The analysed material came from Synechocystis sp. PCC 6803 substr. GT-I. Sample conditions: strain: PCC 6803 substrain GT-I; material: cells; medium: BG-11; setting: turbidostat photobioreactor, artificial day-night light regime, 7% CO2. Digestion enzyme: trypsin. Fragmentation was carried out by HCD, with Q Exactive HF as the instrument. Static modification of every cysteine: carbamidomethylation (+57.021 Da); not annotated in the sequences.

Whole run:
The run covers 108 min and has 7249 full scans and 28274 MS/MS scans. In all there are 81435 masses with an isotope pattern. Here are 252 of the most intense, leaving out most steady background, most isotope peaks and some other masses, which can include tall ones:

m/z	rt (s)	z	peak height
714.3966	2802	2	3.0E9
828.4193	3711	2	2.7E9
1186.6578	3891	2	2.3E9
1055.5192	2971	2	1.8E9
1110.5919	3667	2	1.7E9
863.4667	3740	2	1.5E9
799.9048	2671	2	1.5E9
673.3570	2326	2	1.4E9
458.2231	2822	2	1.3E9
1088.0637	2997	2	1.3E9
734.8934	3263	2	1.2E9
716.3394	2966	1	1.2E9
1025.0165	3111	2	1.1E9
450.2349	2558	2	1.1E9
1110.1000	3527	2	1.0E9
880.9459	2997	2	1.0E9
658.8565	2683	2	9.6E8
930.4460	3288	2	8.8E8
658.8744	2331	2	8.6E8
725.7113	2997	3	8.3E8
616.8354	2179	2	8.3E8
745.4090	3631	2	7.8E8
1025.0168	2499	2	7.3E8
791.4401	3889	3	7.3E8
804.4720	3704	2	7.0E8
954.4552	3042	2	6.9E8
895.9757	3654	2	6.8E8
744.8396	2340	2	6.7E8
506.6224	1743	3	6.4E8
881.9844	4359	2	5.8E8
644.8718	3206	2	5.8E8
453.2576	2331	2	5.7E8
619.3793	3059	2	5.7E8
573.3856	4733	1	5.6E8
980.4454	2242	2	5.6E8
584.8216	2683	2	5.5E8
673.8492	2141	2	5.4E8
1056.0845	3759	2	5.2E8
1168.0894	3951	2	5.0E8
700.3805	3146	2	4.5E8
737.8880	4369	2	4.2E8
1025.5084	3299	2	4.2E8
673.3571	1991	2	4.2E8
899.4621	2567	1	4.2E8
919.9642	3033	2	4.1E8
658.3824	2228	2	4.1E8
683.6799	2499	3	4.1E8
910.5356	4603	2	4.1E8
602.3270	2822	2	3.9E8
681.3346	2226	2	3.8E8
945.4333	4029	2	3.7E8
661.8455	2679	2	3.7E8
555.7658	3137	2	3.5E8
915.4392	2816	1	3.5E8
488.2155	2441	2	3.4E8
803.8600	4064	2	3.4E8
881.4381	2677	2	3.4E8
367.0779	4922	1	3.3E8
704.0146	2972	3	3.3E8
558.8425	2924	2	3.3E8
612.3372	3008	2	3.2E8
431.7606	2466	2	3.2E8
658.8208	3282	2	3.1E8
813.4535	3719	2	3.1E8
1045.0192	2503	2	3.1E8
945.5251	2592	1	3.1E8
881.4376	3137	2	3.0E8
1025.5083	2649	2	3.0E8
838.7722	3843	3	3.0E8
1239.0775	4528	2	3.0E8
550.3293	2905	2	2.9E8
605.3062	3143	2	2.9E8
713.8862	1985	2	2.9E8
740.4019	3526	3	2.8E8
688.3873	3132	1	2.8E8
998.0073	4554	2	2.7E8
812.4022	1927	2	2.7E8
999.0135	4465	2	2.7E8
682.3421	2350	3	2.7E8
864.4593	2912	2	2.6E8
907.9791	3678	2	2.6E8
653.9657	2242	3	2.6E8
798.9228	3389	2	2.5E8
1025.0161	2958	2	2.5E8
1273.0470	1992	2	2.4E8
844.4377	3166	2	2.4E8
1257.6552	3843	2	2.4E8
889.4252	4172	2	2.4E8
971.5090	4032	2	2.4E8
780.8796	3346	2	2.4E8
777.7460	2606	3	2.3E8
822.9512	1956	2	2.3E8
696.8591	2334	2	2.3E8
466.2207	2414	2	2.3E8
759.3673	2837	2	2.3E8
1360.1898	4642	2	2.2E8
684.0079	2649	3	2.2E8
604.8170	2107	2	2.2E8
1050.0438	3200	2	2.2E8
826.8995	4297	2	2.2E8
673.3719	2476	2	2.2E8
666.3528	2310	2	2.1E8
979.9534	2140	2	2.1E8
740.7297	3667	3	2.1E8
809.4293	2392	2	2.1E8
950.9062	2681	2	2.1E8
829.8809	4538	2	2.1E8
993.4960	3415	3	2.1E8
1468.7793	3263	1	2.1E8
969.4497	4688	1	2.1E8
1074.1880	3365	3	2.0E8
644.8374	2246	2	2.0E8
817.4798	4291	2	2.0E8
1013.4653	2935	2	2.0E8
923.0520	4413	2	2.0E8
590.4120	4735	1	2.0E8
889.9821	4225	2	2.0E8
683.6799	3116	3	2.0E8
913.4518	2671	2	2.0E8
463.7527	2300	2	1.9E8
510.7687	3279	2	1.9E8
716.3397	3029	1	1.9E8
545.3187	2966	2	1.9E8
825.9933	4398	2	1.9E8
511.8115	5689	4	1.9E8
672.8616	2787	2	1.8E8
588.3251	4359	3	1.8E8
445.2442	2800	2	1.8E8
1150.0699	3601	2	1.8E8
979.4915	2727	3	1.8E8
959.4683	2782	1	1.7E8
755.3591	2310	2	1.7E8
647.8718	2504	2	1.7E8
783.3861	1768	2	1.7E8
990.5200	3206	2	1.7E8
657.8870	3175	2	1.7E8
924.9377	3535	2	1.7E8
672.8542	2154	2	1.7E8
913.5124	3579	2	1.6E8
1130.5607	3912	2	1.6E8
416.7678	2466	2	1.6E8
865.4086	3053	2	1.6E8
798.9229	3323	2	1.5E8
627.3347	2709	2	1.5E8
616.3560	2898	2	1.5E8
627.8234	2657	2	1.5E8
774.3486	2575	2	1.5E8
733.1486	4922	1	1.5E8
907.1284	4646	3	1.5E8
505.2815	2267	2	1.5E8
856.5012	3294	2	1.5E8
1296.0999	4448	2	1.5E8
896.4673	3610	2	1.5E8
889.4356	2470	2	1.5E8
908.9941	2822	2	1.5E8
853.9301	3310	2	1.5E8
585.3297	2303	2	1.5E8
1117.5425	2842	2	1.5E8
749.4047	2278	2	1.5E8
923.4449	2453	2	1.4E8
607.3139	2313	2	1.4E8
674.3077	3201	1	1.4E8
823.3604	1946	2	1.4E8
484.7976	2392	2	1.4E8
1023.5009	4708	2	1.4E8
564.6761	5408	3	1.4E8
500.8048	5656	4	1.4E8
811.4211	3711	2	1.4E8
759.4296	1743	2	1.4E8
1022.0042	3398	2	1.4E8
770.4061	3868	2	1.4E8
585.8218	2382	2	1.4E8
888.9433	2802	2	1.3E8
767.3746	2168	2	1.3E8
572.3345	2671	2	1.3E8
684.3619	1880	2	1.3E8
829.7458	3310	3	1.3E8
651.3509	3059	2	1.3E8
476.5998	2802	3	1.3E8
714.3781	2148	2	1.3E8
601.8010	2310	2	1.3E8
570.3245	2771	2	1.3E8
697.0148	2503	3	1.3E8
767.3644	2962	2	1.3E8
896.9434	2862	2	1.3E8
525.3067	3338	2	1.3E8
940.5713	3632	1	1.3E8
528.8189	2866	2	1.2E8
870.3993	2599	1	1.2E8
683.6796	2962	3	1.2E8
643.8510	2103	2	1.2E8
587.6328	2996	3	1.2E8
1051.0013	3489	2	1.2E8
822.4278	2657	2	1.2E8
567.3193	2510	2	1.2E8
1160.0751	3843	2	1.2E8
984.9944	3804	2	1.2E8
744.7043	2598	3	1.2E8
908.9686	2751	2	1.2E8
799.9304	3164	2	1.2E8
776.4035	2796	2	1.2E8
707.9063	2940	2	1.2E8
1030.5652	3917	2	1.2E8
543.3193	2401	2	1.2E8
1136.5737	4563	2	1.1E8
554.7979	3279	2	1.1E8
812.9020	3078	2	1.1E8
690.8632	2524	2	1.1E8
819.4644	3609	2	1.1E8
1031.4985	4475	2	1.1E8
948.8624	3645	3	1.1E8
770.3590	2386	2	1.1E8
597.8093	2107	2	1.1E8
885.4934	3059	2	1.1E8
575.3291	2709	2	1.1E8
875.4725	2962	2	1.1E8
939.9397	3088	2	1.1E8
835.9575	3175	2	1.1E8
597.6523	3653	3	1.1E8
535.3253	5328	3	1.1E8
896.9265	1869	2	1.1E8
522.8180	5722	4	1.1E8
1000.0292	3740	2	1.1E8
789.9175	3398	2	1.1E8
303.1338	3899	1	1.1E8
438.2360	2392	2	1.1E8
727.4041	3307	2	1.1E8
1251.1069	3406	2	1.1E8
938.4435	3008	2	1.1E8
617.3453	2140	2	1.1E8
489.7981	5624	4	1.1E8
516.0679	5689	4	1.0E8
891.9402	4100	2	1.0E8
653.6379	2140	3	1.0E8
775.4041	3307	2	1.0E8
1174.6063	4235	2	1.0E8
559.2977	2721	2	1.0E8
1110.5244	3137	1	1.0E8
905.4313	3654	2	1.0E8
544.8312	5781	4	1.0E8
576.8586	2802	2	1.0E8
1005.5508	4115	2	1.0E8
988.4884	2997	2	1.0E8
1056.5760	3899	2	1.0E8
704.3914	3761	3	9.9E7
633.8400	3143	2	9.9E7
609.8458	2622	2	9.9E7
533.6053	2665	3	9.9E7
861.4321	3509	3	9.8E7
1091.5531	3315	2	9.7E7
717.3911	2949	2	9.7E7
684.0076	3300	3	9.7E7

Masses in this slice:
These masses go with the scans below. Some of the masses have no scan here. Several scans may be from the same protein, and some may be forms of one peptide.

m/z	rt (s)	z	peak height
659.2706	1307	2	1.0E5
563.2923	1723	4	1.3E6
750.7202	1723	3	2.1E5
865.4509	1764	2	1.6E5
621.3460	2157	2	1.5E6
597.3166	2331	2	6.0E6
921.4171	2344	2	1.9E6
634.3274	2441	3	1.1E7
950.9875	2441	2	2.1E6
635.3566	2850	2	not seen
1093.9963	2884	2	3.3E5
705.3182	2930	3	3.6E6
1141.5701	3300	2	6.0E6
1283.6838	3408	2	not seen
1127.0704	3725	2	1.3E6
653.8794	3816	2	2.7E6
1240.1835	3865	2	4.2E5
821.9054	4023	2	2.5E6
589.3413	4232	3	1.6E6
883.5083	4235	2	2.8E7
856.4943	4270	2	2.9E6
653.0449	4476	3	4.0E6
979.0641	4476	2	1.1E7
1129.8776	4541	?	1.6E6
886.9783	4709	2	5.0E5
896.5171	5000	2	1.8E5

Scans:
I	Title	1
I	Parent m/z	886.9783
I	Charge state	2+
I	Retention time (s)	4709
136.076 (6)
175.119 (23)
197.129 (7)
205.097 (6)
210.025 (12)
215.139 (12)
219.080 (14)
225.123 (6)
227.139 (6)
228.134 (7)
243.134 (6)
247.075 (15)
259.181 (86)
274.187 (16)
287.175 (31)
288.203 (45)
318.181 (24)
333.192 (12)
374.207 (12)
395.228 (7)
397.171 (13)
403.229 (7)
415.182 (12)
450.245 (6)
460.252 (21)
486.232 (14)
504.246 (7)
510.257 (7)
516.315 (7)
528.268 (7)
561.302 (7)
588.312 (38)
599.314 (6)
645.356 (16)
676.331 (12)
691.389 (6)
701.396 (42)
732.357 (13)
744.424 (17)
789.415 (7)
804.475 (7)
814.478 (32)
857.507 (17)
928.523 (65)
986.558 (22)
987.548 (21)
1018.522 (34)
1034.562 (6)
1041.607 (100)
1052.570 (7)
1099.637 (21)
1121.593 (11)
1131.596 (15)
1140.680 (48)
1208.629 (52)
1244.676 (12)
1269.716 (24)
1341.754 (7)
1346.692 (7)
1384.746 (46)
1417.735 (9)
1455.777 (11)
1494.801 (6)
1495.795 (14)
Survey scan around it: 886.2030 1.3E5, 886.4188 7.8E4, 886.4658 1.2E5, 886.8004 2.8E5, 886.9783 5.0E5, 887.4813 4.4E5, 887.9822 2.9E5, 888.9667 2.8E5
Fragment assignments:
* 175.12 = y1
* 288.20 = y2
* 403.23 = y3
* 460.25 = y4
* 588.31 = y5
* 701.40 = y6
* 814.48 = y7
* 928.52 = y8
* 1041.61 = y9
* 1140.68 = y10
* 1269.72 = y11
* 1384.75 = y12
* 1455.78 = y13
* 318.18 = b3
* 504.25 = b5
* 732.36 = b7
* 486.23 = b5-H2O
* 205.10 = internal GF
* 228.13 = internal LN
* 415.18 = internal ADEV
Peptide call: LGFADEVLNLIQGDLR (confident)

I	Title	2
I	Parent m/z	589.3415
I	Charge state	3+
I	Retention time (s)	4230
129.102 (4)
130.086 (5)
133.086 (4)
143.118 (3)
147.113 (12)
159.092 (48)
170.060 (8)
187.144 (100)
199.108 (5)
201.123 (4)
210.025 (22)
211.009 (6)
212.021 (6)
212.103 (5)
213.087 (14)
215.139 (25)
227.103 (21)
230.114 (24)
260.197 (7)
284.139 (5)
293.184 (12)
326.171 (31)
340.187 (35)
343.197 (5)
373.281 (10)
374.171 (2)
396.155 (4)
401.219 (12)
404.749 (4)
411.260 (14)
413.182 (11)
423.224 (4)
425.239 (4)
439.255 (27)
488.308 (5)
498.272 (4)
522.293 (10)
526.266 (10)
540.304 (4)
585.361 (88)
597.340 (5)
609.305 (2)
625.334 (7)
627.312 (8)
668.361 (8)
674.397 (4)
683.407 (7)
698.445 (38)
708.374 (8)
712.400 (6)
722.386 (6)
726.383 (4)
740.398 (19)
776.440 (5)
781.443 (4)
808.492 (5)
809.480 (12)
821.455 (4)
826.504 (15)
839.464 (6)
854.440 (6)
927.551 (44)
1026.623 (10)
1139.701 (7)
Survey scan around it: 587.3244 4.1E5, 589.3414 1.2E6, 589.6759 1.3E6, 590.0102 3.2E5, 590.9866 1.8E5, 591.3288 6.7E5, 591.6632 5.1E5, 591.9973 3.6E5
Fragment assignments:
* 147.11 = y1
* 260.20 = y2
* 373.28 = y3
* 187.14 = y3(2+)
* 488.31 = y4
* 585.36 = y5
* 293.18 = y5(2+)
* 698.45 = y6
* 826.50 = y7
* 927.55 = y8
* 1026.62 = y9
* 1139.70 = y10
* 683.41 = y12(2+)
* 776.44 = y13(2+)
* 215.14 = b2
* 401.22 = b3
* 498.27 = b4
* 627.31 = b5
* 740.40 = b6
* 839.46 = b7
* 129.10 = y1-H2O
* 130.09 = y1-NH3
* 808.49 = y7-H2O
* 809.48 = y7-NH3
* 404.75 = y7-H2O(2+)
* 674.40 = y12-H2O(2+)
* 609.31 = b5-H2O
* 722.39 = b6-H2O
* 821.46 = b7-H2O
* 712.40 = a6
* 199.11 = internal PE-CO
* 201.12 = internal VT
* 212.10 = internal TQ-H2O
* 213.09 = internal PD
* 227.10 = internal PE
* 230.11 = internal TQ
* 284.14 = internal WP
* 326.17 = internal LPD
* 340.19 = internal PEL
* 343.20 = internal TQL
* 413.18 = internal WPE
* 439.26 = internal PELV
* 526.27 = internal IWPE
* 540.30 = internal PELVT
* 668.36 = internal PELVTQ
* 159.09 = imm(W)
Peptide call: TIWPELVTQLPDLIK (confident)

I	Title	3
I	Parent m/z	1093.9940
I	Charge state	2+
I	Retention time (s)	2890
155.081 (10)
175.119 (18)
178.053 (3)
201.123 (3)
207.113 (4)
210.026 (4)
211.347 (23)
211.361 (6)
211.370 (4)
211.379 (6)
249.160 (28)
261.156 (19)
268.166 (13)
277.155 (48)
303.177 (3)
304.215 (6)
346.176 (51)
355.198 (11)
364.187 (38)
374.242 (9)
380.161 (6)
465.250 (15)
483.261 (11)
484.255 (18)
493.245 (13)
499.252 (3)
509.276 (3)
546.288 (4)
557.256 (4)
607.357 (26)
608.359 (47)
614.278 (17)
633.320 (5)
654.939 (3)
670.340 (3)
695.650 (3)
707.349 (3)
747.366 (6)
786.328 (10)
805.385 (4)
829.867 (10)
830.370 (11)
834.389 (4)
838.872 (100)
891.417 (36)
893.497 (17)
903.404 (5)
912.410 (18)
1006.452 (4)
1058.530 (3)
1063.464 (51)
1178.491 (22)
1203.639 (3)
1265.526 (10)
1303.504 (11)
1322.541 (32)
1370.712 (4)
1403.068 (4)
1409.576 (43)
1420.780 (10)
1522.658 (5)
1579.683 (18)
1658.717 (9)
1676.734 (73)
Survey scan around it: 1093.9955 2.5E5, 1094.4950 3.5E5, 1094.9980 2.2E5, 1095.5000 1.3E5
Fragment assignments:
* 261.16 = y2
* 374.24 = y3
* 546.29 = y5
* 633.32 = y6
* 747.37 = y7
* 834.39 = y8
* 891.42 = y9
* 1006.45 = y10
* 1063.46 = y11
* 1178.49 = y12
* 1265.53 = y13
* 1322.54 = y14
* 1409.58 = y15
* 1522.66 = y16
* 1579.68 = y17
* 1676.73 = y18
* 838.87 = y18(2+)
* 912.41 = y19(2+)
* 277.16 = b2
* 364.19 = b3
* 1658.72 = y18-H2O
* 829.87 = y18-H2O(2+)
* 903.40 = y19-H2O(2+)
* 346.18 = b3-H2O
* 493.25 = b4-H2O
* 249.16 = a2
* 155.08 = internal PG
* 201.12 = internal LS
* 268.17 = internal PGL
* 355.20 = internal PGLS
* 499.25 = internal PGLSGS
* 830.37 = y18-H2O(2+) isotope
Peptide call: IYSFPGLSGSN[+0.9840]GN[+0.9840]GSNSGDINK (confident)

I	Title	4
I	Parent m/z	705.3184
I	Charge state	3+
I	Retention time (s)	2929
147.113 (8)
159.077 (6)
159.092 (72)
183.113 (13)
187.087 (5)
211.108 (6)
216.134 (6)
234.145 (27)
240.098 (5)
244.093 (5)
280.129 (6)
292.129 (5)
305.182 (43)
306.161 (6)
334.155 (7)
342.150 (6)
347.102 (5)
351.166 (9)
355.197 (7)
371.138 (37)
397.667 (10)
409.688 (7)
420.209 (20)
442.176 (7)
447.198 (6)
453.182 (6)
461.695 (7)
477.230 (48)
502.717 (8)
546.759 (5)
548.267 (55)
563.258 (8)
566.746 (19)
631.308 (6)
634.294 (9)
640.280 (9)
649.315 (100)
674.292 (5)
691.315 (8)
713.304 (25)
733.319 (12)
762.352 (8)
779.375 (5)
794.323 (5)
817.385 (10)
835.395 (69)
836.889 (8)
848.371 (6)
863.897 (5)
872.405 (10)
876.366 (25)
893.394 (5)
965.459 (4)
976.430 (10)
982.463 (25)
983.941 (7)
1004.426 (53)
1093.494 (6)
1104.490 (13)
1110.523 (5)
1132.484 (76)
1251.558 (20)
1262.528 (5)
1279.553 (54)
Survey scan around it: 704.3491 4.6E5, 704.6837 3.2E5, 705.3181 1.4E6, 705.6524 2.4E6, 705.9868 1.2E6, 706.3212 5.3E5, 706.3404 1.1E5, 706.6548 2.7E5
Fragment assignments:
* 147.11 = y1
* 234.15 = y2
* 835.40 = y7
* 1279.55 = b10
* 640.28 = b10(2+)
* 216.13 = y2-H2O
* 817.39 = y7-H2O
* 409.69 = y7-NH3(2+)
* 1262.53 = b10-NH3
Peptide call: [-17.0265]-QDM[+15.9949]ACLIREYQEVMNSK (tentative)

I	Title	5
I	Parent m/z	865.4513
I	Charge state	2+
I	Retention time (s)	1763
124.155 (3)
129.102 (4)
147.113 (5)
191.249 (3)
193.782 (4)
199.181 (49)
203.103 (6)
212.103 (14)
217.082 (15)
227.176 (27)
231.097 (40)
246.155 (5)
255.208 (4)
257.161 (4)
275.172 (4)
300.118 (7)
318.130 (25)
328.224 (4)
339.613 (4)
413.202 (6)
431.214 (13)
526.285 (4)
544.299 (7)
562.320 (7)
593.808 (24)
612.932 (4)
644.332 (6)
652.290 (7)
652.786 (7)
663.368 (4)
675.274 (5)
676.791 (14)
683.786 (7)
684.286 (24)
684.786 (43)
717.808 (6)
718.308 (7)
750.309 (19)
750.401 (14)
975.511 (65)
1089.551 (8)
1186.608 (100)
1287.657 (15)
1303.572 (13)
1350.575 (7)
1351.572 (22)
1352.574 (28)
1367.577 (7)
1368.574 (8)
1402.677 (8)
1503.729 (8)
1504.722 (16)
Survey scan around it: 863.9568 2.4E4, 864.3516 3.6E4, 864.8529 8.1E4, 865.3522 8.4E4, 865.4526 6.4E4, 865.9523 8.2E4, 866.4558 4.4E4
Fragment assignments:
* 147.11 = y1
* 275.17 = y2
* 562.32 = y5
* 663.37 = y6
* 750.40 = y7
* 975.51 = y9
* 1089.55 = y10
* 1186.61 = y11
* 593.81 = y11(2+)
* 1287.66 = y12
* 644.33 = y12(2+)
* 1402.68 = y13
* 1503.73 = y14
* 227.18 = b2
* 328.22 = b3
* 544.30 = b5
* 129.10 = y1-H2O
* 257.16 = y2-H2O
* 526.29 = b5-H2O
* 199.18 = a2
* 212.10 = internal PN
* 217.08 = internal TD
* 300.12 = internal TDT-H2O
* 318.13 = internal TDT
* 431.21 = internal ITDT
Peptide call: LITDTPNPQSTSTVQK (confident)

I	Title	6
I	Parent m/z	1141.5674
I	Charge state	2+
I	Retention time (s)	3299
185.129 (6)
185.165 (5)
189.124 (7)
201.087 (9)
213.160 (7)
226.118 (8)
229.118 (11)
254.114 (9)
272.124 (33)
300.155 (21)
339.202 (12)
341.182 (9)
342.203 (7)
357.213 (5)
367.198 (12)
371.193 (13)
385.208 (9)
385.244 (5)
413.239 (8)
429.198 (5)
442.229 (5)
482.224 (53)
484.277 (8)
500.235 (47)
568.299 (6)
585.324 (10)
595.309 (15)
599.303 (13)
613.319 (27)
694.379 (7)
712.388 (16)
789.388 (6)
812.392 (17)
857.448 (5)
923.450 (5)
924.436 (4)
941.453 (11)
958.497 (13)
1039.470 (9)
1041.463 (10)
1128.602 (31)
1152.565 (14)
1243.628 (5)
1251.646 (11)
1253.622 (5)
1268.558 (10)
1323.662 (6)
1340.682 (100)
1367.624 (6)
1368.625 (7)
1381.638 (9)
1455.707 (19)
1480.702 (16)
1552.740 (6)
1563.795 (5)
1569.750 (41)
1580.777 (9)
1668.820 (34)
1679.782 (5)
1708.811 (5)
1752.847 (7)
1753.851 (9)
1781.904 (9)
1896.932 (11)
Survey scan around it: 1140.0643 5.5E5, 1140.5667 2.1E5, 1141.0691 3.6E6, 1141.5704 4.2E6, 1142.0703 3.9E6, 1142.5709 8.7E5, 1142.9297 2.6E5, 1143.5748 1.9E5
Fragment assignments: no ion series assigned
Peptide call: unknown

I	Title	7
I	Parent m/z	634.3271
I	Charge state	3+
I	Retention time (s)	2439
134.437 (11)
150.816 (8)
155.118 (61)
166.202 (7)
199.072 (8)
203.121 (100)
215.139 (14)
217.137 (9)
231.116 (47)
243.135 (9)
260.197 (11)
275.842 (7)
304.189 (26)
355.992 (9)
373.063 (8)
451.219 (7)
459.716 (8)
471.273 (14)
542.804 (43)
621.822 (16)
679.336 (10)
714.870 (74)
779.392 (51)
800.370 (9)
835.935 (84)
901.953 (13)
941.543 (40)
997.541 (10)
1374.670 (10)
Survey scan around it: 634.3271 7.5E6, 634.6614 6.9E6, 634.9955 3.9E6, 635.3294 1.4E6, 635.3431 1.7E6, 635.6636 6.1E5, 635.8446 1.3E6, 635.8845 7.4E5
Fragment assignments:
* 260.20 = y2
* 941.54 = y8
* 471.27 = y8(2+)
* 621.82 = y11(2+)
* 714.87 = y13(2+)
* 779.39 = y14(2+)
* 835.94 = y15(2+)
* 231.12 = b2
* 203.12 = a2
* 215.14 = internal LE-CO
* 243.14 = internal LE
Peptide call: VMLESVGEDPEREGLLK (fairly confident)

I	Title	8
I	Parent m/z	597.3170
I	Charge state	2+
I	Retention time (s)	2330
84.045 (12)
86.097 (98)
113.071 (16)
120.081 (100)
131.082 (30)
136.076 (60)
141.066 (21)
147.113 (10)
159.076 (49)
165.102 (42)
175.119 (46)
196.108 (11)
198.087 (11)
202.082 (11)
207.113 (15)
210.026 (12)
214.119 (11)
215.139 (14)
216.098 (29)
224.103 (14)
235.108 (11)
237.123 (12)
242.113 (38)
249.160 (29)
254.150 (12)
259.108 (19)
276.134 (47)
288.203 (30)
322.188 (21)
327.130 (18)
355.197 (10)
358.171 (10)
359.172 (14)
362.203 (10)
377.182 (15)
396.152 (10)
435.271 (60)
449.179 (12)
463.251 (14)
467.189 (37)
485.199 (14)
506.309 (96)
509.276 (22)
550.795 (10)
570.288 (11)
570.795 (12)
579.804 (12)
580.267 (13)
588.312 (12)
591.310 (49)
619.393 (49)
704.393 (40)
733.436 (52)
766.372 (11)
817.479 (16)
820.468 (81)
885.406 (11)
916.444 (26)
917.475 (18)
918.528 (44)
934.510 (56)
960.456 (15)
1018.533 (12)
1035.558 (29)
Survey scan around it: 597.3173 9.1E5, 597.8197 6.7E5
Fragment assignments:
* 175.12 = y1
* 288.20 = y2
* 435.27 = y3
* 506.31 = y4
* 619.39 = y5
* 733.44 = y6
* 820.47 = y7
* 934.51 = y8
* 1035.56 = y9
* 159.08 = b2
* 1018.53 = y9-NH3
* 509.28 = y9-H2O(2+)
* 141.07 = b2-H2O
* 242.11 = b3-H2O
* 131.08 = a2
* 588.31 = prec-H2O(2+)
* 198.09 = internal TN-H2O
* 202.08 = internal NS
* 216.10 = internal TN
* 86.10 = imm(L/I)
* 120.08 = imm(F)
Peptide call: GTTNSNLAFLR (confident)

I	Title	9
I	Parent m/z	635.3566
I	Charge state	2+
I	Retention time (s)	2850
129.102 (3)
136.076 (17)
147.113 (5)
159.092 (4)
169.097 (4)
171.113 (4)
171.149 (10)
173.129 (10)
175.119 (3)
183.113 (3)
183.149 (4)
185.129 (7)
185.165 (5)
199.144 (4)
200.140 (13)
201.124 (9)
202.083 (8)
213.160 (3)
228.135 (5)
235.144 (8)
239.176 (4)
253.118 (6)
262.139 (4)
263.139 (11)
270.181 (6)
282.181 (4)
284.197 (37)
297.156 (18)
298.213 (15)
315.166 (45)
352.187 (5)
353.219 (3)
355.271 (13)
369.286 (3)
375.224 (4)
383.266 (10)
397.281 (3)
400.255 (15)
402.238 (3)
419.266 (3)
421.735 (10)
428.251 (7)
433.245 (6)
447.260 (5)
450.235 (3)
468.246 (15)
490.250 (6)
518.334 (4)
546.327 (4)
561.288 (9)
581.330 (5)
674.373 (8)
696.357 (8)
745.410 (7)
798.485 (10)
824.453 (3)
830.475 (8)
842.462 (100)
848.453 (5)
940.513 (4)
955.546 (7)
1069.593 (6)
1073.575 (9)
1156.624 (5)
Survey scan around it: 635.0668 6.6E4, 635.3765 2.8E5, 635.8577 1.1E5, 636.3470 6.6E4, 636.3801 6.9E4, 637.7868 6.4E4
Fragment assignments:
* 147.11 = y1
* 262.14 = y2
* 375.22 = y3
* 490.25 = y4
* 561.29 = y5
* 674.37 = y6
* 745.41 = y7
* 842.46 = y8
* 421.74 = y8(2+)
* 955.55 = y9
* 1069.59 = y10
* 1156.62 = y11
* 201.12 = b2
* 315.17 = b3
* 428.25 = b4
* 129.10 = y1-H2O
* 824.45 = y8-H2O
* 183.11 = b2-H2O
* 297.16 = b3-H2O
* 173.13 = a2
* 400.26 = a4
* 169.10 = internal PA
* 185.13 = internal AL
* 200.14 = internal NL-CO
* 202.08 = internal SN
* 228.14 = internal NL
* 282.18 = internal LPA
* 353.22 = internal PALA
* 468.25 = internal PALAD
* 581.33 = internal PALADI
Peptide call: LSNLPALADIDK (confident)

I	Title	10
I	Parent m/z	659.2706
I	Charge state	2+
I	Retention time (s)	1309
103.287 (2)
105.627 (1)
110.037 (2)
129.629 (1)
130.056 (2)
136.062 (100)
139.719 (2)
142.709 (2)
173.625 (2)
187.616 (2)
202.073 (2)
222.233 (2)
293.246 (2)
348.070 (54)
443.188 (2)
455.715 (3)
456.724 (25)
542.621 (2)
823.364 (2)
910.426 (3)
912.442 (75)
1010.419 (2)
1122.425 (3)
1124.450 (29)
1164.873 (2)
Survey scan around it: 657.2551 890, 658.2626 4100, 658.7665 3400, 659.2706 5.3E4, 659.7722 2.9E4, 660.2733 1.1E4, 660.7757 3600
Fragment assignments: no ion series assigned
Peptide call: no confident match

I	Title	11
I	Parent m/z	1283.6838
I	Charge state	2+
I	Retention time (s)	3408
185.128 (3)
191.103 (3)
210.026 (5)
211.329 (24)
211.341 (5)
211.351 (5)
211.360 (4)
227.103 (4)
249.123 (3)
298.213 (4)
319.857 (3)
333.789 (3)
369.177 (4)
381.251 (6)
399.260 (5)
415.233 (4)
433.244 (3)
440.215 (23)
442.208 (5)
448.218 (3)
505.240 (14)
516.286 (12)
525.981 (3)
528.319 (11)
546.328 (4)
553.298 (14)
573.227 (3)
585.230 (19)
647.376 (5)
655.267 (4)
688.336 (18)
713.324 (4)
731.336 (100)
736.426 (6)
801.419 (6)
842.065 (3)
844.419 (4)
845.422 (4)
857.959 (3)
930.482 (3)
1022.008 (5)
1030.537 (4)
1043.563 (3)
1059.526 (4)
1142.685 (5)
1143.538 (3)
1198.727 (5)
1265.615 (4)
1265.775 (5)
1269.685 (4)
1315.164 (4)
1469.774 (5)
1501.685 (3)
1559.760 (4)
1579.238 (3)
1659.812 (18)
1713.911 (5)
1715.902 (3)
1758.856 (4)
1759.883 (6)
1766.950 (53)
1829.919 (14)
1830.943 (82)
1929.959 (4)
Fragment assignments: no ion series assigned
Peptide call: unidentified

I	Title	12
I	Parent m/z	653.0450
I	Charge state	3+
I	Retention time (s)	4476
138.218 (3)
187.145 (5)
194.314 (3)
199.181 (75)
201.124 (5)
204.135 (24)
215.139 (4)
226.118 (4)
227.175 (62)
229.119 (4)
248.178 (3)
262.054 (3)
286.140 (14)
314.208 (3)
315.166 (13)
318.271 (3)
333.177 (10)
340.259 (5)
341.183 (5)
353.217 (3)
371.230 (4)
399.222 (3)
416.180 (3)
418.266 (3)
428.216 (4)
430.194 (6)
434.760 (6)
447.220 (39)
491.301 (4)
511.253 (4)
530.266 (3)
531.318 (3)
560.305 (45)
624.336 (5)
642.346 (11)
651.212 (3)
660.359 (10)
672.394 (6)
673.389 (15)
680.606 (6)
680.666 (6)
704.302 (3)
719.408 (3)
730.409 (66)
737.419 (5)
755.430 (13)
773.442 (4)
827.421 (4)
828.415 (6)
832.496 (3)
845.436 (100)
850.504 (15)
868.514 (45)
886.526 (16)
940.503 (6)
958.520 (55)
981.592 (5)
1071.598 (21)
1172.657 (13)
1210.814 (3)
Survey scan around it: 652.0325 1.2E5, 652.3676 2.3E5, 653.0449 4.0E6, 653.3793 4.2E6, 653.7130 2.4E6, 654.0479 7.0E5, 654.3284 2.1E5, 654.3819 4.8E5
Fragment assignments:
* 204.14 = y2
* 333.18 = y3
* 447.22 = y4
* 560.31 = y5
* 673.39 = y6
* 730.41 = y7
* 845.44 = y8
* 958.52 = y9
* 1071.60 = y10
* 1172.66 = y11
* 227.18 = b2
* 340.26 = b3
* 672.39 = b7
* 886.53 = b9
* 315.17 = y3-H2O
* 430.19 = y4-NH3
* 827.42 = y8-H2O
* 828.42 = y8-NH3
* 940.50 = y9-H2O
* 868.51 = b9-H2O
* 981.59 = b10-H2O
* 199.18 = a2
* 187.15 = internal LT-CO
* 201.12 = internal LS
* 215.14 = internal LT
* 229.12 = internal LN[+0.9840]
* 286.14 = internal LN[+0.9840]G
* 314.21 = internal LLS
* 399.22 = internal LLN[+0.9840]G
Peptide call: LLLSTSGLTLLN[+0.9840]GLLNEGK (confident)

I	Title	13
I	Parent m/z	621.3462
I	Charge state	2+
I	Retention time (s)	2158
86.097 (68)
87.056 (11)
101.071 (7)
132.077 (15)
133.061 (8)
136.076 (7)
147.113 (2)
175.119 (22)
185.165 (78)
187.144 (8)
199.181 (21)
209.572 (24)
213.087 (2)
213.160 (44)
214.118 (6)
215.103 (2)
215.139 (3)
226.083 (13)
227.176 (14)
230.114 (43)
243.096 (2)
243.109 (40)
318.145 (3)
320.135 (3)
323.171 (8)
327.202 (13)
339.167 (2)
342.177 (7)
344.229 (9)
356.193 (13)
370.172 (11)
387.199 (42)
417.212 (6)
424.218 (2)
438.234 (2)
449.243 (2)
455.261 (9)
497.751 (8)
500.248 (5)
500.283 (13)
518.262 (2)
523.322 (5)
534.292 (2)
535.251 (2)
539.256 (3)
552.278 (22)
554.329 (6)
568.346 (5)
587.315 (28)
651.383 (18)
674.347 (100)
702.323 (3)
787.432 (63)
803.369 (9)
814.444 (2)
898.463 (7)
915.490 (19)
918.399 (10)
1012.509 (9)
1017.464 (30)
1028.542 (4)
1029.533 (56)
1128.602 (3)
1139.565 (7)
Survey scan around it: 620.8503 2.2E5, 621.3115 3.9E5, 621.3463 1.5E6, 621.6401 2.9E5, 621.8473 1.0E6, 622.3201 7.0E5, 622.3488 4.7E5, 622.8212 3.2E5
Fragment assignments:
* 175.12 = y1
* 387.20 = y3
* 500.28 = y4
* 587.32 = y5
* 674.35 = y6
* 787.43 = y7
* 915.49 = y8
* 1029.53 = y9
* 1128.60 = y10
* 213.16 = b2
* 327.20 = b3
* 455.26 = b4
* 568.35 = b5
* 370.17 = y3-NH3
* 898.46 = y8-NH3
* 449.24 = y8-H2O(2+)
* 1012.51 = y9-NH3
* 438.23 = b4-NH3
* 185.17 = a2
* 213.09 = internal PD
* 214.12 = internal VN
* 243.11 = internal NQ
* 342.18 = internal VNQ
* 356.19 = internal NQL
* 86.10 = imm(L/I)
* 87.06 = imm(N)
* 101.07 = imm(Q)
Peptide call: LVNQLSSLPDR (confident)
Probable co-eluting peptide: IIVDTYGGYSR (2+), giving b2 227.18, y5 539.26, y6 702.32, y7 803.37, y8 918.40, y9 1017.46

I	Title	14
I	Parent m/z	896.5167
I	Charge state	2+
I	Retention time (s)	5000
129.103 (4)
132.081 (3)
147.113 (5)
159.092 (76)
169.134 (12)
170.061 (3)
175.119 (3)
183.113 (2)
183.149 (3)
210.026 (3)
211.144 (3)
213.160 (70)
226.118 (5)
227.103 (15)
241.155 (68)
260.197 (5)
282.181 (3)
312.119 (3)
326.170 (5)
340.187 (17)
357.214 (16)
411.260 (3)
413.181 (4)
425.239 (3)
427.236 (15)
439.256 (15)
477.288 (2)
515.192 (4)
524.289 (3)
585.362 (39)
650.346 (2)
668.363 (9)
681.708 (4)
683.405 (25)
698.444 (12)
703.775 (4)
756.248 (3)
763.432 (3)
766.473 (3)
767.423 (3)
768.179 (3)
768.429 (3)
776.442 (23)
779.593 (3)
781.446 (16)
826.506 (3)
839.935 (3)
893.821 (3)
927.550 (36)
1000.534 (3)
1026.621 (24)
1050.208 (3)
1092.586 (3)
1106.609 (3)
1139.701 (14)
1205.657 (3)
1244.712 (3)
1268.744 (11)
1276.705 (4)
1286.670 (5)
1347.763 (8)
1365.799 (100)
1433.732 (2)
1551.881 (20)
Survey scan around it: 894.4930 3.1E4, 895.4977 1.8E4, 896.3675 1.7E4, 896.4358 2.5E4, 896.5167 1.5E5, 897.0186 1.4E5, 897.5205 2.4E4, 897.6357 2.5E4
Against scan 2, the neutral mass is about 26.02 Da heavier. The peaks in common include scan 2's y5, y6, y7, y8, y9, y10, y12(2+) and y13(2+). Shifted by that mass: scan 2's b2 to 241.16, b3 to 427.24, b4 to 524.29.
Fragment assignments:
* 147.11 = y1
* 260.20 = y2
* 585.36 = y5
* 698.44 = y6
* 826.51 = y7
* 927.55 = y8
* 1026.62 = y9
* 1139.70 = y10
* 1268.74 = y11
* 1365.80 = y12
* 683.41 = y12(2+)
* 1551.88 = y13
* 776.44 = y13(2+)
* 241.16 = b2
* 427.24 = b3
* 524.29 = b4
* 129.10 = y1-H2O
* 213.16 = a2
* 183.15 = internal LP-CO
* 211.14 = internal LP
* 227.10 = internal PE
* 326.17 = internal LPD
* 340.19 = internal PEL
* 413.18 = internal WPE
* 439.26 = internal PELV
* 668.36 = internal PELVTQ
* 159.09 = imm(W)
Peptide call: [+26.0157]-TIWPELVTQLPDLIK (leaning)

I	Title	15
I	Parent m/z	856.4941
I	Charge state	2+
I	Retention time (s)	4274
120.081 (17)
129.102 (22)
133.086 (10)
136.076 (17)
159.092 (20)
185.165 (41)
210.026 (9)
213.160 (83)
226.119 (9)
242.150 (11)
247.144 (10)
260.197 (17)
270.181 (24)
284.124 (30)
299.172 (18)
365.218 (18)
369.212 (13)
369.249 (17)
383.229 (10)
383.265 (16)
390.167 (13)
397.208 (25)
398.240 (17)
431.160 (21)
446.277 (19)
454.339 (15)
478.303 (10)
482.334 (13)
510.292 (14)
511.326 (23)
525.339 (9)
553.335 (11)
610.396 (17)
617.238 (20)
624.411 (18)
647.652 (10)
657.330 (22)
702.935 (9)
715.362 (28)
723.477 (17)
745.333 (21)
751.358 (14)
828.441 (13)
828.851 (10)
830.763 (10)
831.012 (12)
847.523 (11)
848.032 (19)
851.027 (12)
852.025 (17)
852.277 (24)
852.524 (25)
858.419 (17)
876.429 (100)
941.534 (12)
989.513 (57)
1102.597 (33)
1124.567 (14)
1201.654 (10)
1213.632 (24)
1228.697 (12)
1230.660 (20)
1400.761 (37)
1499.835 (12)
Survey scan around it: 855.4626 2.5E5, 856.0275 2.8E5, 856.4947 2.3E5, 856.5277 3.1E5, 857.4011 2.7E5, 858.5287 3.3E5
Fragment assignments:
* 260.20 = y2
* 446.28 = y3
* 876.43 = y7
* 989.51 = y8
* 1102.60 = y9
* 1230.66 = y10
* 1400.76 = y12
* 1499.84 = y13
* 213.16 = b2
* 369.25 = b4
* 482.33 = b5
* 610.40 = b6
* 723.48 = b7
* 858.42 = y7-H2O
* 1213.63 = y10-NH3
* 185.17 = a2
* 454.34 = a5
* 242.15 = internal LQ
* 270.18 = internal LVG
* 299.17 = internal GLQ
* 383.27 = internal LVGL
* 398.24 = internal VGLQ
* 431.16 = internal PSMD
* 617.24 = internal PSMDW
* 745.33 = internal PSMDWK
* 159.09 = imm(W)
Peptide call: VLVGLQILPSMDWKI (confident)

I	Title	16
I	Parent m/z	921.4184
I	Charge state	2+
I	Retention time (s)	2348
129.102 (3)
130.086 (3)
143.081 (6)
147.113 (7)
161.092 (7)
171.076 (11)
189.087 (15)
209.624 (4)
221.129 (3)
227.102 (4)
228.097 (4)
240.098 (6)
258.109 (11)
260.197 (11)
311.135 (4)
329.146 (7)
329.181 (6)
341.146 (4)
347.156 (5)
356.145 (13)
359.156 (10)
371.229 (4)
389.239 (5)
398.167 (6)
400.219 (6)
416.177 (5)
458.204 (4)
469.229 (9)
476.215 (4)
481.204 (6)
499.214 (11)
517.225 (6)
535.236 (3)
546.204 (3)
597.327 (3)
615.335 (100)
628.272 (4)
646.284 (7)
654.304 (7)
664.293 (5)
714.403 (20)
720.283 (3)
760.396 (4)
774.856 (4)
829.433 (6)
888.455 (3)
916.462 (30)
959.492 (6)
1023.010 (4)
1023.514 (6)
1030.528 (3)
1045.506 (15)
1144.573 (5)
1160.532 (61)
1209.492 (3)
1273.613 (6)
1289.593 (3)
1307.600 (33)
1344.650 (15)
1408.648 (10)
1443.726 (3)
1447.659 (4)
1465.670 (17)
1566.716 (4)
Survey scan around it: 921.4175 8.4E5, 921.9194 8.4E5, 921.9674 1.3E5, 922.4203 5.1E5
Fragment assignments:
* 147.11 = y1
* 260.20 = y2
* 389.24 = y3
* 615.34 = y5
* 714.40 = y6
* 829.43 = y7
* 916.46 = y8
* 1045.51 = y9
* 1160.53 = y10
* 1307.60 = y11
* 654.30 = y11(2+)
* 1408.65 = y12
* 1465.67 = y13
* 1566.72 = y14
* 189.09 = b2
* 535.24 = b6
* 129.10 = y1-H2O
* 130.09 = y1-NH3
* 371.23 = y3-H2O
* 597.33 = y5-H2O
* 1289.59 = y11-H2O
* 1447.66 = y13-H2O
* 774.86 = y14-H2O(2+)
* 171.08 = b2-H2O
* 258.11 = b3-H2O
* 359.16 = b4-H2O
* 416.18 = b5-H2O
* 517.23 = b6-H2O
* 664.29 = b7-H2O
* 1209.49 = b12-H2O
* 161.09 = a2
* 227.10 = internal PE
* 347.16 = internal TSTG
* 356.15 = internal PEE
* 469.23 = internal PEEI
Peptide call: STSTGTFN[+0.9840]ESDVPEEIK (confident)

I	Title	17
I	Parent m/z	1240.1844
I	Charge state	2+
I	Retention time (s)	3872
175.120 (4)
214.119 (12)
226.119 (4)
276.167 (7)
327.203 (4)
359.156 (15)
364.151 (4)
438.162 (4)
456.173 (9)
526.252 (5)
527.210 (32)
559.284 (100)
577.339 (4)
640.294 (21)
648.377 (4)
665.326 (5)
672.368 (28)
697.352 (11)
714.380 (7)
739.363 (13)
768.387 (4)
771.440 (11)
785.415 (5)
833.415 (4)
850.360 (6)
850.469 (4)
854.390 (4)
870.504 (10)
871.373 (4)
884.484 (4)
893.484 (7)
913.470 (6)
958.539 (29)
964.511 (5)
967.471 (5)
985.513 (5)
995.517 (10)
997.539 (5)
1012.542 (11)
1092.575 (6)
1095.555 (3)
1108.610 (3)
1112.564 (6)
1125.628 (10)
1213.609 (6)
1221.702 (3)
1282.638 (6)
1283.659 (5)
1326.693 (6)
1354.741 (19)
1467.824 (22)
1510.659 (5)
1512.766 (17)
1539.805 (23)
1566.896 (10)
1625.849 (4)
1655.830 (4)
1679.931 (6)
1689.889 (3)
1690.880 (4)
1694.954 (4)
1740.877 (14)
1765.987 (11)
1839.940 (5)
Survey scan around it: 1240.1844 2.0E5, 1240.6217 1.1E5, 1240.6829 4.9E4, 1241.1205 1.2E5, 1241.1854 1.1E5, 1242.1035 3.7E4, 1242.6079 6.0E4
Fragment assignments:
* 577.34 = y5
* 648.38 = y6
* 958.54 = y10
* 1354.74 = y14
* 1467.82 = y15
* 1566.90 = y16
* 1694.95 = y17
* 1765.99 = y18
* 714.38 = b7
* 785.42 = b8
* 913.47 = b9
* 1012.54 = b10
* 1125.63 = b11
* 697.35 = b7-NH3
* 768.39 = b8-NH3
* 995.52 = b10-NH3
* 1108.61 = b11-NH3
* 214.12 = internal AAA
Peptide call: QLASSQVAQVLIPADPAAAASVLMK (fairly confident)

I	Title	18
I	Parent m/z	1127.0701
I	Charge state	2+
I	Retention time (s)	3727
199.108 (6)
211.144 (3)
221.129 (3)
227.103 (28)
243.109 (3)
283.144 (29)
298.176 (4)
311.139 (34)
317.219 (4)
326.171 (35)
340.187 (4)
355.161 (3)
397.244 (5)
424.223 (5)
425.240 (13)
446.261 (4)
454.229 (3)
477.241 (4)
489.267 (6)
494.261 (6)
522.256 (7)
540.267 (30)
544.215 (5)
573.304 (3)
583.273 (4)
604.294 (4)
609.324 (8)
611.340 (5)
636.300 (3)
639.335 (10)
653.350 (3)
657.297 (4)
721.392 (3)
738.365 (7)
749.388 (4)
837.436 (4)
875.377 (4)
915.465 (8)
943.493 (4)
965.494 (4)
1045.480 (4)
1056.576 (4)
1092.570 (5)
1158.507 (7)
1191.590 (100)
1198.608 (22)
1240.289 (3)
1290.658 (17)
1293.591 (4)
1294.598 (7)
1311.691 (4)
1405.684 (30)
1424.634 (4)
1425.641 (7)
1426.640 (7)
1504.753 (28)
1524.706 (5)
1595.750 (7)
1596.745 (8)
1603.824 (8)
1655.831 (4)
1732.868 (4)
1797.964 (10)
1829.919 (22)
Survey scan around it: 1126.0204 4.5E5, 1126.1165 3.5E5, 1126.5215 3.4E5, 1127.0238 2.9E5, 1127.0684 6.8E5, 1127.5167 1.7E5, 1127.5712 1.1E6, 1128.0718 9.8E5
Fragment assignments:
* 317.22 = y3
* 446.26 = y4
* 609.32 = y5
* 738.37 = y6
* 837.44 = y7
* 965.49 = y8
* 1191.59 = y10
* 1290.66 = y11
* 1405.68 = y12
* 1504.75 = y13
* 1603.82 = y14
* 1732.87 = y15
* 1829.92 = y16
* 915.47 = y16(2+)
* 311.14 = b2
* 424.22 = b3
* 749.39 = b6
* 283.14 = a2
* 721.39 = a6
* 199.11 = internal PE-CO
* 211.14 = internal LP
* 227.10 = internal PE
* 326.17 = internal PEV
* 340.19 = internal LPE
* 355.16 = internal PEQ
* 425.24 = internal PEVV
* 454.23 = internal VPEQ
* 540.27 = internal PEVVD
* 583.27 = internal PEQVE
* 639.34 = internal PEVVDV
Peptide call: FYLPEVVDVPEQVEYEGIK (confident)

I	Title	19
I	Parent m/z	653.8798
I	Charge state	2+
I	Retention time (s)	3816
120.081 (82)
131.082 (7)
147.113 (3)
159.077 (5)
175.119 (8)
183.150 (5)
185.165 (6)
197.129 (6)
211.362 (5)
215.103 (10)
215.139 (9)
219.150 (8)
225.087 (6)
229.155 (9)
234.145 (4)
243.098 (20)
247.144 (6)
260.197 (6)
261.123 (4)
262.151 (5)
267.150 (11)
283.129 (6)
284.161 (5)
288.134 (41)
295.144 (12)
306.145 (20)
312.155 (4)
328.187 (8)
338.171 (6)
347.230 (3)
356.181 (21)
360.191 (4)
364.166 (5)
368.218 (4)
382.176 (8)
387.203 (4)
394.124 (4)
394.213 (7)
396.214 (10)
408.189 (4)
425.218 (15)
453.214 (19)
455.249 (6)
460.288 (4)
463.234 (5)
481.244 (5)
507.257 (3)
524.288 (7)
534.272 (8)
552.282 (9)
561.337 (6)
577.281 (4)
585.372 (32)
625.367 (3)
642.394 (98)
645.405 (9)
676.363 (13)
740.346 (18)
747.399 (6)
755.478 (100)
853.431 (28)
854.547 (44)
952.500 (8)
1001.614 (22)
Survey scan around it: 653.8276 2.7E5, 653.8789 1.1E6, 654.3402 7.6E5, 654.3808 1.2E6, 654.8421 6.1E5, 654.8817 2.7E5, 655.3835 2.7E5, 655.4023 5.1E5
Fragment assignments:
* 175.12 = y1
* 262.15 = y2
* 585.37 = y5
* 642.39 = y6
* 755.48 = y7
* 854.55 = y8
* 1001.61 = y9
* 159.08 = b2
* 306.15 = b3
* 453.21 = b4
* 552.28 = b5
* 625.37 = y6-NH3
* 288.13 = b3-H2O
* 534.27 = b5-H2O
* 131.08 = a2
* 425.22 = a4
* 524.29 = a5
* 219.15 = internal FV-CO
* 247.14 = internal FV
* 267.15 = internal FF-CO
* 295.14 = internal FF
* 364.17 = internal SFF-H2O
* 382.18 = internal SFF
* 394.21 = internal FFV
* 481.24 = internal SFFV
* 120.08 = imm(F)
Peptide call: ASFFVIGPLLSR (confident)

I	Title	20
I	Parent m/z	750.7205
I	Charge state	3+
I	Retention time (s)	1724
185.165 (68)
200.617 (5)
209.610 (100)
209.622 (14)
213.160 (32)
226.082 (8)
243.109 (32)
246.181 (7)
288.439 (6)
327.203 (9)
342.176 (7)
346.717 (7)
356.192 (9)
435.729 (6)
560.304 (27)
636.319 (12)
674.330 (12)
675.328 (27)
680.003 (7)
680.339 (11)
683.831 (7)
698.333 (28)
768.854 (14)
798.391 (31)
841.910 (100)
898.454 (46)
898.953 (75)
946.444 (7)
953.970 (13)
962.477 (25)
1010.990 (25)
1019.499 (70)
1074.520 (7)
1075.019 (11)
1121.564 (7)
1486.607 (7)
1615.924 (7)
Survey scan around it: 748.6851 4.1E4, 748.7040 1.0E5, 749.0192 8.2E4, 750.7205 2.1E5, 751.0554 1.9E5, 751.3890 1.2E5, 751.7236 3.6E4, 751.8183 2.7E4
Fragment assignments:
* 246.18 = y2
* 560.30 = y5
* 675.33 = y6
* 698.33 = y12(2+)
* 798.39 = y14(2+)
* 841.91 = y15(2+)
* 898.45 = y16(2+)
* 962.48 = y17(2+)
* 1019.50 = y18(2+)
* 680.00 = y18(3+)
* 213.16 = b2
* 327.20 = b3
* 953.97 = y17-NH3(2+)
* 1010.99 = y18-NH3(2+)
* 185.17 = a2
* 243.11 = internal NQ
* 342.18 = internal VNQ
* 356.19 = internal NQL
* 680.34 = y18(3+) isotope
* 898.95 = y16(2+) isotope
Peptide call: LVNQLSSLPDRNTHN[+0.9840]GQEVK (fairly confident)

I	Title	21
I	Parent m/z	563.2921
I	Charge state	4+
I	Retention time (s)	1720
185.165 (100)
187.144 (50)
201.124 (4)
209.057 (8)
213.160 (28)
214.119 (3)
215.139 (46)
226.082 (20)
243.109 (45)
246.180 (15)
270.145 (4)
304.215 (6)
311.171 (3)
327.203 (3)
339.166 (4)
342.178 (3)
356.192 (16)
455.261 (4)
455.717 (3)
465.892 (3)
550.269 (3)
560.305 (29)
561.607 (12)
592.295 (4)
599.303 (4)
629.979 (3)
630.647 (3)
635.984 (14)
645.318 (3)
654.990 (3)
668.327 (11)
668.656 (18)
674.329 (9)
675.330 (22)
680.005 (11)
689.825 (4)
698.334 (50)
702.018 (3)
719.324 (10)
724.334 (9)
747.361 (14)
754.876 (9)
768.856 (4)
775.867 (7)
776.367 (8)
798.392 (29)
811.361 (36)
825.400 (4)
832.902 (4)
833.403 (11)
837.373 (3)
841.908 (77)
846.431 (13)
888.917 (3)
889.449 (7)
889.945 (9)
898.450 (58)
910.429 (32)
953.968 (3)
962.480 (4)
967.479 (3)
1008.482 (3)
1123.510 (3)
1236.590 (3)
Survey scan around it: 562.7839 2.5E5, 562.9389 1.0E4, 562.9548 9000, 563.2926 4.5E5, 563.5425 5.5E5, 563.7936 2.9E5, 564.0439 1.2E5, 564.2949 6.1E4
Same neutral mass as scan 20, in a different charge state and at about the same time. Shared peaks include scan 20's y5, y6, y12(2+), y14(2+), y15(2+), y16(2+), y17(2+) and y18(3+).
Fragment assignments:
* 246.18 = y2
* 560.31 = y5
* 675.33 = y6
* 592.30 = y10(2+)
* 698.33 = y12(2+)
* 465.89 = y12(3+)
* 754.88 = y13(2+)
* 798.39 = y14(2+)
* 841.91 = y15(2+)
* 561.61 = y15(3+)
* 898.45 = y16(2+)
* 599.30 = y16(3+)
* 962.48 = y17(2+)
* 680.01 = y18(3+)
* 213.16 = b2
* 327.20 = b3
* 455.26 = b4
* 702.02 = b19(3+)
* 689.83 = y12-NH3(2+)
* 832.90 = y15-H2O(2+)
* 833.40 = y15-NH3(2+)
* 889.45 = y16-H2O(2+)
* 889.95 = y16-NH3(2+)
* 953.97 = y17-NH3(2+)
* 185.17 = a2
* 201.12 = internal LS
* 214.12 = internal VN
* 243.11 = internal NQ
* 342.18 = internal VNQ
* 356.19 = internal NQL
Peptide call: LVNQLSSLPDRNTHN[+0.9840]GQEVK (confident)

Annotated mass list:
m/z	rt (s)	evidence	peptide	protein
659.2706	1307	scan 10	unlabelled	-
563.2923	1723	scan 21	LVNQLSSLPDRNTHN[+0.9840]GQEVK	folE
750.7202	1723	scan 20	LVNQLSSLPDRNTHN[+0.9840]GQEVK	folE
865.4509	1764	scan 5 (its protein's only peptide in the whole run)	LITDTPNPQSTSTVQK	ndh (rests on one peptide)
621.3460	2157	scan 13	LVNQLSSLPDR	folE
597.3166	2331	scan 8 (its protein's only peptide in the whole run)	GTTNSNLAFLR	cpcS1 (rests on one peptide)
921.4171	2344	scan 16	STSTGTFN[+0.9840]ESDVPEEIK	Sensory transduction histidine kinase (Q55788)
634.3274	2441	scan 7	VMLESVGEDPEREGLLK	folE
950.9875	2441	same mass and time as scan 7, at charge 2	VMLESVGEDPEREGLLK	folE
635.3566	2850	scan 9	LSNLPALADIDK	murA
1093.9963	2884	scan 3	IYSFPGLSGSN[+0.9840]GN[+0.9840]GSNSGDINK	sll1021
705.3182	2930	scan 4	[-17.0265]-QDM[+15.9949]ACLIREYQEVMNSK (uncertain)	-
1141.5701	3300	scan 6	unlabelled	-
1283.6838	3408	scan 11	unlabelled	-
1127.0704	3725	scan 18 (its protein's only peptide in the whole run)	FYLPEVVDVPEQVEYEGIK	Sll0096 protein (Q55883) (rests on one peptide)
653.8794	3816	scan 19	ASFFVIGPLLSR	murA
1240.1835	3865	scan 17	QLASSQVAQVLIPADPAAAASVLMK	Sensory transduction histidine kinase (Q55788)
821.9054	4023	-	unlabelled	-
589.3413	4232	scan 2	TIWPELVTQLPDLIK	sll1021
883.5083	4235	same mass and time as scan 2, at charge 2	TIWPELVTQLPDLIK	sll1021
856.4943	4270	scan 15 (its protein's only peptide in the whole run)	VLVGLQILPSMDWKI	kaiB2 (rests on one peptide)
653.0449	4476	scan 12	LLLSTSGLTLLN[+0.9840]GLLNEGK	sll1021
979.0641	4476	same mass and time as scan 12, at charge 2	LLLSTSGLTLLN[+0.9840]GLLNEGK	sll1021
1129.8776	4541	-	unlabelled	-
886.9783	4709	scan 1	LGFADEVLNLIQGDLR	sll1021
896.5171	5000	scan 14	[+26.0157]-TIWPELVTQLPDLIK (uncertain)	sll1021, if the peptide is right

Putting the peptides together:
- Scans 1, 2, 3 and 12: 4 peptides of Flotillin family inner membrane protein sll1021 (sll1021, P72929). These scans cover residues 214-229, 559-573 and 587-627 of its 673 residues. Scan 14 may belong here too.
- Scans 7, 13, 20 and 21: 3 peptides of GTP cyclohydrolase 1 (folE, Q55759). These scans cover residues 18-37 and 56-72 of its 234 residues.
- Scans 9 and 19: 2 peptides of UDP-N-acetylglucosamine 1-carboxyvinyltransferase (murA, Q55673). These scans cover residues 54-65 and 106-117 of its 438 residues.
- Scans 16 and 17: 2 peptides of Sensory transduction histidine kinase (slr0073, Q55788). These scans cover residues 166-182 and 273-297 of its 315 residues.